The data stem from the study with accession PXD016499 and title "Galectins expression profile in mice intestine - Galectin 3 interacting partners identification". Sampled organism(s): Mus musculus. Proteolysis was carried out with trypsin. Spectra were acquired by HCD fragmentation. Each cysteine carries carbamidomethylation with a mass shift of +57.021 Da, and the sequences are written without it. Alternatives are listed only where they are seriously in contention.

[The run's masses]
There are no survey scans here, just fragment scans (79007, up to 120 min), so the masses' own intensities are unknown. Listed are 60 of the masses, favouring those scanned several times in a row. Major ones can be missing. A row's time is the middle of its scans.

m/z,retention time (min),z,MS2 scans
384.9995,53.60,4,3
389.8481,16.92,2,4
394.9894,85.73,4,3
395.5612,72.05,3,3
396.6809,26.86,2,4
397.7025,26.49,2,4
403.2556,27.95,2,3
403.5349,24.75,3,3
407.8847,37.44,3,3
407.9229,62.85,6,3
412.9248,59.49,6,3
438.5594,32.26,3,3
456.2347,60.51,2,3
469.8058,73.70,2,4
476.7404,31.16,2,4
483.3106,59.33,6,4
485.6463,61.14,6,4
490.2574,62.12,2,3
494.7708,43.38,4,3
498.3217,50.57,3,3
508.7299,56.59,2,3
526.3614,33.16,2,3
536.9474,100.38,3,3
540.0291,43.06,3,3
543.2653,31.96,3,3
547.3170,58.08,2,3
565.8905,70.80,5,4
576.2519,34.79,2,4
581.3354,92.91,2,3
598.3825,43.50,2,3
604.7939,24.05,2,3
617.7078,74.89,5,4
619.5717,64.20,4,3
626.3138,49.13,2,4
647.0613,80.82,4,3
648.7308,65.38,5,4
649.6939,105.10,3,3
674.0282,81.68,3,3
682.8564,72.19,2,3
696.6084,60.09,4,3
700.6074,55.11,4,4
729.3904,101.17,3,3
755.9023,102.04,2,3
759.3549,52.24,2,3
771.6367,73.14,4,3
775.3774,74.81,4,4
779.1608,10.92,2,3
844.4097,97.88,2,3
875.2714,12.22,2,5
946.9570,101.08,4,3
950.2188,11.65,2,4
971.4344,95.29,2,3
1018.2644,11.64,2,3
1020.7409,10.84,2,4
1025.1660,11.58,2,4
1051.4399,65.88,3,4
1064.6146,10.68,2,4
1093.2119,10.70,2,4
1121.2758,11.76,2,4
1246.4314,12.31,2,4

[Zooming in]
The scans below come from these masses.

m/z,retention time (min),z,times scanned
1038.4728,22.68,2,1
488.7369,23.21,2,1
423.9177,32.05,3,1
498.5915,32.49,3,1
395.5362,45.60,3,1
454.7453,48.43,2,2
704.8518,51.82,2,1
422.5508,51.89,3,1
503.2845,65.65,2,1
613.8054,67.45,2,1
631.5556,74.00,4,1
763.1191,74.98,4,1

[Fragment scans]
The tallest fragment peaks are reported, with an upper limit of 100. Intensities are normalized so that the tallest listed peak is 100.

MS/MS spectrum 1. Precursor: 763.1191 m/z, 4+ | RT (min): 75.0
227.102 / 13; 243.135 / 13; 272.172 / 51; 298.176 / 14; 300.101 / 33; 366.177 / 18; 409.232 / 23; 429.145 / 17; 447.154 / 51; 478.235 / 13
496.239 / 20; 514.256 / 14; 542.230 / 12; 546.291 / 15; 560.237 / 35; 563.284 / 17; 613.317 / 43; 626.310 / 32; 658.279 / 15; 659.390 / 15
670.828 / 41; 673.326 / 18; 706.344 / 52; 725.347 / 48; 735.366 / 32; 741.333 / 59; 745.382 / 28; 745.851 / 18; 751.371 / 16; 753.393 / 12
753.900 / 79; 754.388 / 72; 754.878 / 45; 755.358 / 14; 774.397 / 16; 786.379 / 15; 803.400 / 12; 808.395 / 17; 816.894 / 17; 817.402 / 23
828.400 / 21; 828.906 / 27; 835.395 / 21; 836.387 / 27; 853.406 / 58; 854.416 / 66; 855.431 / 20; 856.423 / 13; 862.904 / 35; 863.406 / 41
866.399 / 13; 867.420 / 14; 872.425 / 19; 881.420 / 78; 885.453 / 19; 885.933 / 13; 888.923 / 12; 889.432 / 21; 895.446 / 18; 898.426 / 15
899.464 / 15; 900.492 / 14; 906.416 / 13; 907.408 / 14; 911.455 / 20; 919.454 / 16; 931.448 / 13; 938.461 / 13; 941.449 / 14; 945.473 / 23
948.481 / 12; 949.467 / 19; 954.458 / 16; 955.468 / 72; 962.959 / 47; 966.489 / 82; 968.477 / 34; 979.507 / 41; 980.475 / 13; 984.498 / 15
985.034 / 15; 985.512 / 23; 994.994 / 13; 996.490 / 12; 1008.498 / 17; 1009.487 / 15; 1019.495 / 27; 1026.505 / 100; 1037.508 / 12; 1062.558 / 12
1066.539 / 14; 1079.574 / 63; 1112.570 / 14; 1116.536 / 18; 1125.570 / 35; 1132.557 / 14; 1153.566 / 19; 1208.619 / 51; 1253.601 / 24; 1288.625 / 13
Annotation: 626.310 = y4, 741.333 = y5 +D, 854.416 = y6 +L, 955.468 = y7 +T, 478.235 = y7++, 1026.505 = y8 +A, 1288.625 = y10 +YV, 862.904 = y14++, 919.454 = y15++ +L, 1019.495 = y17++ +LS, 1132.557 = y19++ +PE, 755.358 = y19+++, 895.446 = y22+++ +YEK, 366.177 = b3 +LDH, 658.279 = b5 +YE, 786.379 = b6 +K, 1125.570 = b9 +PEL, 563.284 = b9++, 735.366 = b13++, 816.894 = b14++ +Y, 881.420 = b15++ +E, 962.959 = b16++ +Y, 1008.498 = y8-H2O, 1009.487 = y8-NH3, 954.458 = y16-NH3++, 866.399 = b7-NH3, 808.395 = b14-NH3++, 872.425 = b15-H2O++, 817.402 = b14++ isotope, 863.406 = y14++ isotope
Match: LDHYEKPELSLGSYEYVATLDYCRK - very strong

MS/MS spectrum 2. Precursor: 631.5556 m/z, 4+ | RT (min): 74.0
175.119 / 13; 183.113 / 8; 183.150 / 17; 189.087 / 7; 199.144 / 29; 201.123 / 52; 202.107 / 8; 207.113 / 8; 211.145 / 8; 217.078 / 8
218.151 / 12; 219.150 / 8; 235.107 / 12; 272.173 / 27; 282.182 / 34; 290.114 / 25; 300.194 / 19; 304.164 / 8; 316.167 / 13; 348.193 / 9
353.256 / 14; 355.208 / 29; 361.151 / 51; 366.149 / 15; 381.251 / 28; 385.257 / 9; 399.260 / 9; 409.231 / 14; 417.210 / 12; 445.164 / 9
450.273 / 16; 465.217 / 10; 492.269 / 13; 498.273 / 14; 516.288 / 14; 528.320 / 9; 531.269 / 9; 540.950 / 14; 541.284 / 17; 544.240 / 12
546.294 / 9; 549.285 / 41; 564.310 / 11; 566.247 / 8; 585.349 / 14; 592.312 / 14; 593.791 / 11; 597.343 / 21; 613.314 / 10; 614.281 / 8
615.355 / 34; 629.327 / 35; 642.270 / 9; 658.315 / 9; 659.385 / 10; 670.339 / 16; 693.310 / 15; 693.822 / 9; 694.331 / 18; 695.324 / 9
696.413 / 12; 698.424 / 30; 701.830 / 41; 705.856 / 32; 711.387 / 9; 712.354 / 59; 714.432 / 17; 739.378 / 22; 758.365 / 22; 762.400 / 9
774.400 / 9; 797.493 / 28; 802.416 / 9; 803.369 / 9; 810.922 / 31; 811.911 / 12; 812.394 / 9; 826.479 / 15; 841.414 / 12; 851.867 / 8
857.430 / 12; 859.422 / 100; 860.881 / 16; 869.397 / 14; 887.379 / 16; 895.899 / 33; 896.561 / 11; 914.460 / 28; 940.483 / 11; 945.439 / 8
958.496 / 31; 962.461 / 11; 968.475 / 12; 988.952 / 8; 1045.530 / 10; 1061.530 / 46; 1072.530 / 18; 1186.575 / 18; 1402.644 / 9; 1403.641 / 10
Annotation: 175.119 = y1 +R, 272.173 = y2 +P, 202.107 = y3++ +M, 869.397 = y6 +YRM[+15.9949], 968.475 = y7 +V, 705.856 = y11++, 1072.530 = y17++, 217.078 = b2 +ES, 189.087 = a2
Match: ESYETFISRLEEAVYRM[+15.9949]MPR - weak; ESYETFISRLEEAVYRMM[+15.9949]PR - weak

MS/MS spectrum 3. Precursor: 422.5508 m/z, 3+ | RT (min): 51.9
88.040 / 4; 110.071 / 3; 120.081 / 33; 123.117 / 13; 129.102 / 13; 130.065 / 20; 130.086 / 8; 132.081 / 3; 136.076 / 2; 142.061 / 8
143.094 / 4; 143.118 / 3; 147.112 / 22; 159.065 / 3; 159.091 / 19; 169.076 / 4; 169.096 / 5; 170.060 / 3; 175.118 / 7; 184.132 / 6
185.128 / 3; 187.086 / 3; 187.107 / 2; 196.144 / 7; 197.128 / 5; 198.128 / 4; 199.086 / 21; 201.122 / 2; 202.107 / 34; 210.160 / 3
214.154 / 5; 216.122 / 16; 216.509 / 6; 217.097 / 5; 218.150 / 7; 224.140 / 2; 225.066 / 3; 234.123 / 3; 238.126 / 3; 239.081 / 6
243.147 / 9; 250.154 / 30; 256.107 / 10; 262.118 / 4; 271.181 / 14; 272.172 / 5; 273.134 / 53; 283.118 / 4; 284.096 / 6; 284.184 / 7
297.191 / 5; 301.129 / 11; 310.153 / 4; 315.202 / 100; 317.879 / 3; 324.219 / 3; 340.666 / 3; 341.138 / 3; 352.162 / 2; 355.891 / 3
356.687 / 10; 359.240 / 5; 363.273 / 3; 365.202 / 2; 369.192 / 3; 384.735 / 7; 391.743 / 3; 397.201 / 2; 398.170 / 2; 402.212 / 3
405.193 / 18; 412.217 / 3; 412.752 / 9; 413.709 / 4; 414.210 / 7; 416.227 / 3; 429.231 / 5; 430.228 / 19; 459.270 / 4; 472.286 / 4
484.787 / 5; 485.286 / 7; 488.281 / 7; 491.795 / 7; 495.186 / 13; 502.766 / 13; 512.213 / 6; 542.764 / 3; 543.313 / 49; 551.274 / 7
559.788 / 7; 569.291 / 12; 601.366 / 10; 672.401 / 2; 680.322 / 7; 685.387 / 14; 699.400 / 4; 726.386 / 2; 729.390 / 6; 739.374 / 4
Annotation: 175.118 = y1 +R, 272.172 = y2 +P, 271.181 = y4++ +LR, 429.231 = y7++ +NSD, 502.766 = y8++ +F, 559.788 = y9++ +N, 262.118 = b2 +FN, 726.386 = y6-NH3, 551.274 = y9-NH3++, 234.123 = a2, 88.040 = imm. D, 120.081 = imm. F
Match: FNFNSDLRPR - strong
Further peaks fit a co-eluting peptide: NWLDPAK (2+, m/z 422.22): 147.112 = y1, 218.150 = y2, 301.129 = b2, 315.202 = y3, 414.210 = b3, 430.228 = y4, 543.313 = y5, 729.390 = y6

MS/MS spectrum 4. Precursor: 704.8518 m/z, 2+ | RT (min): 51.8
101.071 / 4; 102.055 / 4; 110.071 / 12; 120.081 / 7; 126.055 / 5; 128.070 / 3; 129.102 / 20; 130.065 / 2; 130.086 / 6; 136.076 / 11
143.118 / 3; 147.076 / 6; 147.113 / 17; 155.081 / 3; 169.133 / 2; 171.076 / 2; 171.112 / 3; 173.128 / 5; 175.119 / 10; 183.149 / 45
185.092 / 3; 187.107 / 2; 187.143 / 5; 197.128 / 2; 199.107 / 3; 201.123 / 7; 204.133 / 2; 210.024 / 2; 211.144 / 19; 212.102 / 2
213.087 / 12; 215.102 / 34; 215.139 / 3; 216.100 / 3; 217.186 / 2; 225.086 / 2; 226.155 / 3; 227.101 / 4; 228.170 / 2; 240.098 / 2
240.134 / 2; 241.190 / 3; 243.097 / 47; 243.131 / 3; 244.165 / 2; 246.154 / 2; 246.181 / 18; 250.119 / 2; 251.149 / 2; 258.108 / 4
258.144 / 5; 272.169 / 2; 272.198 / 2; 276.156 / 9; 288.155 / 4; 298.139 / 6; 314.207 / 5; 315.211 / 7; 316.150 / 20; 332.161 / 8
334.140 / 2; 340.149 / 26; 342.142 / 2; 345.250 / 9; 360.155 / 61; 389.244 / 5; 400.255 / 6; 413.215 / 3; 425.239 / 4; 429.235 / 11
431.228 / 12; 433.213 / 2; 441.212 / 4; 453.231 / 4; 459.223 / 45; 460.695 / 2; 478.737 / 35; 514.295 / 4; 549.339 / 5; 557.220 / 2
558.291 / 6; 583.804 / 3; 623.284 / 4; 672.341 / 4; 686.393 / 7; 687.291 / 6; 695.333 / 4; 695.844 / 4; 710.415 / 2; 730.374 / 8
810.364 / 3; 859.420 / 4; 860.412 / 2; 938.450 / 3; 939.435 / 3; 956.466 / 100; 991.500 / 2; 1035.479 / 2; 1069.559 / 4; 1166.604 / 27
Annotation: 147.113 = y1 +K, 246.181 = y2 +V, 400.255 = y4 +GP, 730.374 = y7 +SNE, 859.420 = y8 +E, 956.466 = y9 +P, 478.737 = y9++, 1069.559 = y10 +I, 1166.604 = y11 +P, 583.804 = y11++, 243.097 = b2 +[+26.0157]-SE, 340.149 = b3 +P, 453.231 = b4 +I, 129.102 = y1-H2O, 130.086 = y1-NH3, 228.170 = y2-H2O, 938.450 = y9-H2O, 939.435 = y9-NH3, 225.086 = b2-H2O, 215.102 = a2, 425.239 = a4, 695.844 = precursor-H2O++, 155.081 = int(GP), 169.133 = int(PV-CO), 183.149 = int(PI-CO), 197.128 = int(PV), 199.107 = int(EP-CO), 211.144 = int(PI), 227.101 = int(EP), 557.220 = int(PESNE), 102.055 = imm. E
Match: [+26.0157]-SEPIPESNEGPVK - strong

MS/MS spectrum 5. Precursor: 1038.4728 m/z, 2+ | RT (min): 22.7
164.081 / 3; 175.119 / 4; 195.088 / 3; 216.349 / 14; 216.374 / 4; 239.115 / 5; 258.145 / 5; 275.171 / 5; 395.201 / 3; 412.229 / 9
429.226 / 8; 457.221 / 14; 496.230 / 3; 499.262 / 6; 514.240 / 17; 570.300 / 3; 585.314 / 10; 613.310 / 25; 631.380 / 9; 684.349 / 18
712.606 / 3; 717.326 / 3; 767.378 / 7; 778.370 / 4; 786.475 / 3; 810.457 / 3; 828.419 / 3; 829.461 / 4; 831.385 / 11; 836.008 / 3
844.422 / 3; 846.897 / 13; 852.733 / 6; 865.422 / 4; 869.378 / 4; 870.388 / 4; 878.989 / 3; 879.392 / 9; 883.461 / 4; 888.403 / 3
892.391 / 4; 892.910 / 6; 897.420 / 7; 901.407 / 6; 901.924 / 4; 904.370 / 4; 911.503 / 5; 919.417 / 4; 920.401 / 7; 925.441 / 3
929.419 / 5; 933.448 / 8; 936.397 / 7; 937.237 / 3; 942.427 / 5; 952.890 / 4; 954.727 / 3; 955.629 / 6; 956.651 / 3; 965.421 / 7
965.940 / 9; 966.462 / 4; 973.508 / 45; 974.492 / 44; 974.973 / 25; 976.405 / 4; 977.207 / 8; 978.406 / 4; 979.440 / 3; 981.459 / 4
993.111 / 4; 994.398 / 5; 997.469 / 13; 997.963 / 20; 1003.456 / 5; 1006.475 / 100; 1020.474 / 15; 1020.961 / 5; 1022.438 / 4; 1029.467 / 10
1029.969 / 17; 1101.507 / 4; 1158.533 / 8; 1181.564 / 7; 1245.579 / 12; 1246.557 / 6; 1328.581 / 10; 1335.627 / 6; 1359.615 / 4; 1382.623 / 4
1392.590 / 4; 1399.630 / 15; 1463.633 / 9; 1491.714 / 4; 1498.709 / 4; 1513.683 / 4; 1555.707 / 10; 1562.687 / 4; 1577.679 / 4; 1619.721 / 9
Annotation: 275.171 = y2 +QK, 412.229 = y3 +H, 499.262 = y4 +S, 570.300 = y5 +A, 717.326 = y6 +M[+15.9949], 1101.507 = y11, 1158.533 = y12 +G, 1392.590 = y14 +M[+15.9949]S, 1463.633 = y15 +A, 1562.687 = y16 +V, 1619.721 = y17 +G, 929.419 = y19++ +TH, 457.221 = b4, 514.240 = b5 +G, 613.310 = b6 +V, 684.349 = b7 +A, 831.385 = b8 +M[+15.9949], 1245.579 = b14, 1359.615 = b15 +N, 1577.679 = b17 +M[+15.9949]A, 965.421 = b20++ +SHQ, 258.145 = y2-NH3, 395.201 = y3-NH3, 767.378 = y7-CH4SO, 1181.564 = y13-CH4SO, 1399.630 = y15-CH4SO, 1498.709 = y16-CH4SO, 870.388 = y18-NH3++, 897.420 = y19-CH4SO++, 920.401 = y19-H2O++, 496.230 = b5-H2O, 1513.683 = b17-CH4SO, 892.391 = b19-H2O++, 429.226 = a4, 585.314 = a6, 1006.475 = precursor-CH4SO++, 1029.467 = precursor-H2O++, 1029.969 = precursor-NH3++
Match: AFTHGVAM[+15.9949]SGGGGVNM[+15.9949]ASHQK - very strong

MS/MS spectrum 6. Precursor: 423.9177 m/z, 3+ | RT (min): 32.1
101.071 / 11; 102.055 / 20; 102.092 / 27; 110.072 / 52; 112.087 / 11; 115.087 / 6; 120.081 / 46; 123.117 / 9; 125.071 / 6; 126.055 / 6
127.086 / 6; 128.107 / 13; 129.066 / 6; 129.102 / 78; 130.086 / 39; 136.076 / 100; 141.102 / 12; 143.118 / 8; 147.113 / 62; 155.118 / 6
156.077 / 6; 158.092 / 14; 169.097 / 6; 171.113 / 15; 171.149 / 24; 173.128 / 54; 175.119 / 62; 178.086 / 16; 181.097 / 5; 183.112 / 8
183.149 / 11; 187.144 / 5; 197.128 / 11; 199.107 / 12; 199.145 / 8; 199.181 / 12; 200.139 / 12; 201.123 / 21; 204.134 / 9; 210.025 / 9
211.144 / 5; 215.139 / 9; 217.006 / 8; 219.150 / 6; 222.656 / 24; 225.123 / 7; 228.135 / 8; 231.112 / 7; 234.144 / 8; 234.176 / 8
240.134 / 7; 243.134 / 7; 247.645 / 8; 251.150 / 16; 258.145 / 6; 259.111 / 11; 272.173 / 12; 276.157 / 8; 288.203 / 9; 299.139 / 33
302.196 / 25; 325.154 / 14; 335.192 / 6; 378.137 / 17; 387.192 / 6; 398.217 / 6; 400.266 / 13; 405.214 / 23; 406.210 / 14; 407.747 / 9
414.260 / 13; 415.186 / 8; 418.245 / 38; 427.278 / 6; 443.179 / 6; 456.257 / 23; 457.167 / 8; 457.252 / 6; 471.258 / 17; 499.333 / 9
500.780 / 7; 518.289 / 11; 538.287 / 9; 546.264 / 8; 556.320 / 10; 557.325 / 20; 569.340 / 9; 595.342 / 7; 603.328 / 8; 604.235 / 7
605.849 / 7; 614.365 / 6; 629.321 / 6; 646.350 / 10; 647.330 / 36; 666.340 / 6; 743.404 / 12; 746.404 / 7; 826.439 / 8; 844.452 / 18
Annotation: 175.119 = y1 +R, 222.656 = y3++ +LR, 407.747 = y6++ +LQE, 500.780 = y8++ +GE, 557.325 = y9++ +L, 456.257 = b4, 569.340 = b5 +L, 826.439 = b7 +QE, 158.092 = y1-NH3, 427.278 = y3-NH3, 556.320 = y4-NH3, 127.086 = b2-NH3++, 405.214 = b7-NH3++, 418.245 = precursor-NH3+++, 101.071 = imm. Q, 102.055 = imm. E, 112.087 = imm. R-NH3
Match: RLGELQELRR - very strong

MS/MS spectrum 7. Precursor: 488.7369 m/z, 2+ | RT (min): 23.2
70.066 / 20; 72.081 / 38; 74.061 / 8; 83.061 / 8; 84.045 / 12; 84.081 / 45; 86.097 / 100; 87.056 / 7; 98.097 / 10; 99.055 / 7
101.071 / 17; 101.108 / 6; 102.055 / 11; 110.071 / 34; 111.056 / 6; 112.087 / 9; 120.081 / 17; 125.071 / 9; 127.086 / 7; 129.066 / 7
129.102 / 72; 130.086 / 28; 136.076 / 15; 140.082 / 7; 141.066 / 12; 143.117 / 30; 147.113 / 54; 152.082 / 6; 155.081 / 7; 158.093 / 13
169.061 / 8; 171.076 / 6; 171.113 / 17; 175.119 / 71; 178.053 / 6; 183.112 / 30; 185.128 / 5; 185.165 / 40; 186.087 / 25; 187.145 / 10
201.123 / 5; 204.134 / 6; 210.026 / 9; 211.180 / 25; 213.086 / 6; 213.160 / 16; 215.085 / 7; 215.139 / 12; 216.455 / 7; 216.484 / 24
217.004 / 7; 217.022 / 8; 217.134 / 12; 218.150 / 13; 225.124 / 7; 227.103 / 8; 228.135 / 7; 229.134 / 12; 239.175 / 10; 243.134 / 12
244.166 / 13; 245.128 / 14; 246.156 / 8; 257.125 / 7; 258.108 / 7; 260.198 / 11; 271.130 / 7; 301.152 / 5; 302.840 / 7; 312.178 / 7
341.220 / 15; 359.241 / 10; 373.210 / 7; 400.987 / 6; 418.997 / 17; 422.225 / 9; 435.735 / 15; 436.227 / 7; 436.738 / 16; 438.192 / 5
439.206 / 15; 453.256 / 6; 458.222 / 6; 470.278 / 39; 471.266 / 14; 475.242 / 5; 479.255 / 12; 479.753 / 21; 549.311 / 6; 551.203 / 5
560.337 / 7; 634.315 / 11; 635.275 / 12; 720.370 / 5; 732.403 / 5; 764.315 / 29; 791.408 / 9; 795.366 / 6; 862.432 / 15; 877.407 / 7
Annotation: 175.119 = y1 +R, 312.178 = y2 +H, 475.242 = y3 +Y, 635.275 = y4 +C, 764.315 = y5 +E, 877.407 = y6 +L, 439.206 = y6++, 213.160 = b2 +VL, 158.093 = y1-NH3, 458.222 = y3-NH3, 185.165 = a2, 72.081 = imm. V, 84.045 = imm. E-H2O, 86.097 = imm. L/I, 102.055 = imm. E, 110.071 = imm. H, 112.087 = imm. R-NH3, 136.076 = imm. Y
Match: VLECYHR - very strong

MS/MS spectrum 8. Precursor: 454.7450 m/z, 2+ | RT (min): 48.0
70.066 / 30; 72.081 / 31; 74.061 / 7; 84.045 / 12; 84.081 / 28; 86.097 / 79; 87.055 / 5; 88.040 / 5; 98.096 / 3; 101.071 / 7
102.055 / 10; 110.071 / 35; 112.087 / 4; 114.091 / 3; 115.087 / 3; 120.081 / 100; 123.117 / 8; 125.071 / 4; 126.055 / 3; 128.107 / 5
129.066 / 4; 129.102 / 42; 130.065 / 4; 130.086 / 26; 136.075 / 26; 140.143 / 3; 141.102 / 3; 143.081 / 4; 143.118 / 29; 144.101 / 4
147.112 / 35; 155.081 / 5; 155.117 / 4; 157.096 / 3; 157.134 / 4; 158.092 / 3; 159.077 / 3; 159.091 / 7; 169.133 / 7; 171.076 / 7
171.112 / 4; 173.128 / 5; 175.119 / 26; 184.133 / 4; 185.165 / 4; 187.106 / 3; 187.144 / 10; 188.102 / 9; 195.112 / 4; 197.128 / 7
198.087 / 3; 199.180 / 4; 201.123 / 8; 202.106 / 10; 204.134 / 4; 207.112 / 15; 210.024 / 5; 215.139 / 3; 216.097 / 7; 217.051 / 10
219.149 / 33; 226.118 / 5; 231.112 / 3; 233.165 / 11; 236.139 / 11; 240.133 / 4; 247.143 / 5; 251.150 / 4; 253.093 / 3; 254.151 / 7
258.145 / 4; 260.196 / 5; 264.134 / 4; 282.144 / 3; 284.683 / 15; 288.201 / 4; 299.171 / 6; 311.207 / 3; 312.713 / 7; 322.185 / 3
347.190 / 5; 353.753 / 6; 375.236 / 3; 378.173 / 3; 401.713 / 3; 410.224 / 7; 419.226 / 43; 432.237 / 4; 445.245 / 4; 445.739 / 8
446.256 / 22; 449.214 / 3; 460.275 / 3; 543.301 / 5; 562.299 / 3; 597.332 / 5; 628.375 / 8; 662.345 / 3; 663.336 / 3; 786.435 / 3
Annotation: 147.112 = y1 +K, 347.190 = y3 +AE, 460.275 = y4 +I, 597.332 = y5 +H, 299.171 = y5++, 197.128 = b2 +[+26.0157]-LG, 449.214 = b4 +DH, 562.299 = b5 +I, 129.102 = y1-H2O, 130.086 = y1-NH3, 258.145 = y2-H2O, 169.133 = a2, 445.739 = precursor-H2O++, 322.185 = int(HIA), 84.045 = imm. E-H2O, 84.081 = imm. K-NH3, 86.097 = imm. L/I, 88.040 = imm. D, 102.055 = imm. E, 110.071 = imm. H
Match: [+26.0157]-LGDHIAEK - weak

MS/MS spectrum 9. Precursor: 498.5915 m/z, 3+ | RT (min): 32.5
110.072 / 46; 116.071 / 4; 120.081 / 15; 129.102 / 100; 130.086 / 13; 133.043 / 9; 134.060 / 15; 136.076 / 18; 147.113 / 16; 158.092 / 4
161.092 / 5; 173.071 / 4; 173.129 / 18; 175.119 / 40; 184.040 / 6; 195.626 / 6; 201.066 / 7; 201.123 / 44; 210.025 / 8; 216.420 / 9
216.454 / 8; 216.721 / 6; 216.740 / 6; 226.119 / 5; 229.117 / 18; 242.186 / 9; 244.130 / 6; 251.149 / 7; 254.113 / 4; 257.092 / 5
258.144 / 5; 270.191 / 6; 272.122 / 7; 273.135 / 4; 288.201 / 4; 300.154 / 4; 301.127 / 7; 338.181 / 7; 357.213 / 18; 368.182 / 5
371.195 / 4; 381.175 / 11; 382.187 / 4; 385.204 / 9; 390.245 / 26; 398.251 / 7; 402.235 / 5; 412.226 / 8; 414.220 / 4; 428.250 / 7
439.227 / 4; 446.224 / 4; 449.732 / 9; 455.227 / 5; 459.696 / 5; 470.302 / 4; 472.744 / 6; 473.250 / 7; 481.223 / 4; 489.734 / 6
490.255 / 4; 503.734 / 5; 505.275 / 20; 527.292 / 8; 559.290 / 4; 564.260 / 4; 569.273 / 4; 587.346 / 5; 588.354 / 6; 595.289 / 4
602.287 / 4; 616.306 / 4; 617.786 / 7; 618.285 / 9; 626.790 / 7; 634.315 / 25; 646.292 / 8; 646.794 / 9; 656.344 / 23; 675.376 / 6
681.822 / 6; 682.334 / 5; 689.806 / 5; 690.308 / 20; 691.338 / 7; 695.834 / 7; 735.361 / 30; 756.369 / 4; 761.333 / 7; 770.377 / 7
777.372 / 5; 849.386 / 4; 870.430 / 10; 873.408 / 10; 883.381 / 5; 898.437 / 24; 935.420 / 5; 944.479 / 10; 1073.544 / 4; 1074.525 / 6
Annotation: 175.119 = y1 +R, 390.245 = y3 +SK, 195.626 = y3++, 505.275 = y4 +D, 634.315 = y5 +E, 735.361 = y6 +T, 368.182 = y6++, 569.273 = y9++ +IAW[+31.9898], 626.790 = y10++ +D, 242.186 = b2 +IK, 357.213 = b3 +D, 470.302 = b4 +I, 158.092 = y1-NH3, 244.130 = y4-H2O++, 616.306 = y5-H2O, 935.420 = y7-H2O, 503.734 = y8-H2O++, 617.786 = y10-H2O++, 618.285 = y10-NH3++, 682.334 = y11-NH3++, 371.195 = b6-H2O++, 300.154 = int(DIA), 428.250 = int(KDIA)
Match: IKDIAW[+31.9898]TEDSKR - strong

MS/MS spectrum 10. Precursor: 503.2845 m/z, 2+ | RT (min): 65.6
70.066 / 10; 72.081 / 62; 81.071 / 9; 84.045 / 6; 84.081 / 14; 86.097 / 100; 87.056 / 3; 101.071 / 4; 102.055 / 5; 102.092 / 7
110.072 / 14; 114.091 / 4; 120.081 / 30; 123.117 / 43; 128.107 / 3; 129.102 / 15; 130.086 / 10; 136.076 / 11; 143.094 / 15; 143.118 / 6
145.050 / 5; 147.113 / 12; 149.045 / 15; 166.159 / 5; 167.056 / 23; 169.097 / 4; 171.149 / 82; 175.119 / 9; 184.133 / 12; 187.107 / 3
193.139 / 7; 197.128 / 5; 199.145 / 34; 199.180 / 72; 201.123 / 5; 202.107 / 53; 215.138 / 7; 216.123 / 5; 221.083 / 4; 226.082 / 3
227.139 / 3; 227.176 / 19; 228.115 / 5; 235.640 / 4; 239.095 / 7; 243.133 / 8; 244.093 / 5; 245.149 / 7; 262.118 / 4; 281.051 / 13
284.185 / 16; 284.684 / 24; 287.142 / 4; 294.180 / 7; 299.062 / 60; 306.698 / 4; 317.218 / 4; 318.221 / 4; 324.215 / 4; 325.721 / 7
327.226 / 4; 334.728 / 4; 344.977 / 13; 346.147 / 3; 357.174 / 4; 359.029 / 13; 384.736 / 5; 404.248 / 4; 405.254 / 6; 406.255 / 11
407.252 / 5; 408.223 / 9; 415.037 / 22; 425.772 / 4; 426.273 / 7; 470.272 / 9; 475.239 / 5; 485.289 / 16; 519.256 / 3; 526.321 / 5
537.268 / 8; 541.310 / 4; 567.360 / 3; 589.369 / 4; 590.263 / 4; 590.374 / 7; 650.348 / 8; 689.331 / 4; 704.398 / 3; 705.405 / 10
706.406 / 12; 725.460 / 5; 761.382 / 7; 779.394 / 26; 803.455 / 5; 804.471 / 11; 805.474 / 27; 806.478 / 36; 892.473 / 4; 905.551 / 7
Annotation: 147.113 = y1 +K, 294.180 = y2 +F, 408.223 = y3 +N, 537.268 = y4 +E, 650.348 = y5 +I, 779.394 = y6 +E, 892.473 = y7 +I, 227.176 = b2 +LI, 129.102 = y1-H2O, 130.086 = y1-NH3, 519.256 = y4-H2O, 761.382 = y6-H2O, 199.180 = a2, 357.174 = int(IEN), 84.045 = imm. E-H2O, 84.081 = imm. K-NH3, 86.097 = imm. L/I, 87.056 = imm. N, 102.055 = imm. E, 120.081 = imm. F
Match: LIEIENFK - very strong

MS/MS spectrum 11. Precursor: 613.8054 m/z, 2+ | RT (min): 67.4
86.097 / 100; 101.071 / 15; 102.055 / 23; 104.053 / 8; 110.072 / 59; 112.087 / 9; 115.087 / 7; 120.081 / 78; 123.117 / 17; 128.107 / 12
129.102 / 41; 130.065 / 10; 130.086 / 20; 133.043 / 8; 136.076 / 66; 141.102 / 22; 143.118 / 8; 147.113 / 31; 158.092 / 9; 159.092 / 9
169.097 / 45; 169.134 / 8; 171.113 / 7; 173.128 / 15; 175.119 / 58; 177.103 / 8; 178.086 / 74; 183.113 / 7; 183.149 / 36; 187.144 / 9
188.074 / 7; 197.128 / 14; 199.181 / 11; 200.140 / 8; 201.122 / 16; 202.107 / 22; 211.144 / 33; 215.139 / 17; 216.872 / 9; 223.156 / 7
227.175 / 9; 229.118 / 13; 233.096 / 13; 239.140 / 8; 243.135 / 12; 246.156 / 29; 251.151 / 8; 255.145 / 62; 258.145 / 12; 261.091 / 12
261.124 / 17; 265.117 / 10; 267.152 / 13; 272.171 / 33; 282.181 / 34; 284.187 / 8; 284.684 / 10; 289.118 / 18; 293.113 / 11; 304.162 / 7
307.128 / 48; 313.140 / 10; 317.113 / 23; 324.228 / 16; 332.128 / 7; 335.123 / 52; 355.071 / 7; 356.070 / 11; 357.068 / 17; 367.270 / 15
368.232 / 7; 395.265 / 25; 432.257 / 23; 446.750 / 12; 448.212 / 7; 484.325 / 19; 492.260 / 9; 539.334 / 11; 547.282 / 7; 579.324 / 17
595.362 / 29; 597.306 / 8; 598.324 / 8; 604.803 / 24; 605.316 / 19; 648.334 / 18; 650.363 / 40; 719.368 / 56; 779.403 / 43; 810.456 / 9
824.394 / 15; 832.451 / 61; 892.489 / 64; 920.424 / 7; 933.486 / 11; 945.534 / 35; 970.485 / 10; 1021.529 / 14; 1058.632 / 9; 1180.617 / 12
Annotation: 175.119 = y1 +R, 304.162 = y2 +E, 432.257 = y3 +K, 579.324 = y4 +F, 650.363 = y5 +A, 779.403 = y6 +E, 892.489 = y7 +L, 446.750 = y7++, 1021.529 = y8 +E, 335.123 = b2 +[+42.0106]-YE, 448.212 = b3 +L, 158.092 = y1-NH3, 317.113 = b2-H2O, 178.086 = a1, 307.128 = a2, 604.803 = precursor-H2O++, 86.097 = imm. L/I, 102.055 = imm. E, 112.087 = imm. R-NH3, 120.081 = imm. F, 136.076 = imm. Y
Match: [+42.0106]-YELEAFKER - strong

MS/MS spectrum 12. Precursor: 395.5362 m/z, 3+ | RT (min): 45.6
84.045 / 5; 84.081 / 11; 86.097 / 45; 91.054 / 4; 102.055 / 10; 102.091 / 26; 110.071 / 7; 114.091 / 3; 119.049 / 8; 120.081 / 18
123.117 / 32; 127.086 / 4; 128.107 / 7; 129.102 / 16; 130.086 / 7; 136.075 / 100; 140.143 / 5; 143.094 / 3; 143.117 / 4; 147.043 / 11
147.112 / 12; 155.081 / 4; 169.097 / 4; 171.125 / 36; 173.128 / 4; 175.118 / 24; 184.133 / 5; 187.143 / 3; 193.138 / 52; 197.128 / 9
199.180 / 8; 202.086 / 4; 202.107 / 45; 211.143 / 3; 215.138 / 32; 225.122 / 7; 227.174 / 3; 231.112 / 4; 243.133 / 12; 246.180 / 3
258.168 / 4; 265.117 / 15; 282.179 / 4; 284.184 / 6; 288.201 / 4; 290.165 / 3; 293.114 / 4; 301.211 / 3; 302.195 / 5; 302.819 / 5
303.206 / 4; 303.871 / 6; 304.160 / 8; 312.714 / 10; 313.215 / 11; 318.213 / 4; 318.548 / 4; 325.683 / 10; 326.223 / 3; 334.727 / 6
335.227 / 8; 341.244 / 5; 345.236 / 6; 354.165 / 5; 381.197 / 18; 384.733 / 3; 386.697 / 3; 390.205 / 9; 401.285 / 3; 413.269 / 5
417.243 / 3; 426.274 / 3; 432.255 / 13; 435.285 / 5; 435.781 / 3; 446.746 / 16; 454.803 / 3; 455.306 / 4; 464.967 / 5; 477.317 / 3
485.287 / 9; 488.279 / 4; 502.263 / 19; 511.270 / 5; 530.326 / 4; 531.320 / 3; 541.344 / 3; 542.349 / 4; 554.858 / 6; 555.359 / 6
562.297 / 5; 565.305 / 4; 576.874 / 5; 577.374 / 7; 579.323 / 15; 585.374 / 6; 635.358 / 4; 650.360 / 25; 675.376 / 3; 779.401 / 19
Compared with scan 11, the neutral mass is about 42.01 Da lighter. Shared peaks include that scan's y1, y2, y3, y4, y5, y6 and y7++. Shifted by that mass: that scan's b2 to 293.114.
Annotation: 175.118 = y1 +R, 304.160 = y2 +E, 432.255 = y3 +K, 579.323 = y4 +F, 290.165 = y4++, 650.360 = y5 +A, 325.683 = y5++, 779.401 = y6 +E, 390.205 = y6++, 446.746 = y7++ +L, 511.270 = y8++ +E, 293.114 = b2 +YE, 562.297 = y4-NH3, 381.197 = y6-H2O++, 502.263 = y8-H2O++, 265.117 = a2, 84.045 = imm. E-H2O, 84.081 = imm. K-NH3, 86.097 = imm. L/I, 102.055 = imm. E, 120.081 = imm. F, 136.075 = imm. Y
Match: YELEAFKER - very strong

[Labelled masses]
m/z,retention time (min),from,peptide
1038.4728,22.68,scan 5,AFTHGVAM[+15.9949]SGGGGVNM[+15.9949]ASHQK
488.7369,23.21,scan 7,VLECYHR
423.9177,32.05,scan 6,RLGELQELRR
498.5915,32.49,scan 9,IKDIAW[+31.9898]TEDSKR
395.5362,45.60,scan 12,YELEAFKER
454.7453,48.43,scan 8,[+26.0157]-LGDHIAEK (uncertain)
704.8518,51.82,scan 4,[+26.0157]-SEPIPESNEGPVK
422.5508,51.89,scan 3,FNFNSDLRPR
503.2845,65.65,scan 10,LIEIENFK
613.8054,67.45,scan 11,[+42.0106]-YELEAFKER
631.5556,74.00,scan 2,ESYETFISRLEEAVYRM[+15.9949]MPR (site uncertain)
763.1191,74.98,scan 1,LDHYEKPELSLGSYEYVATLDYCRK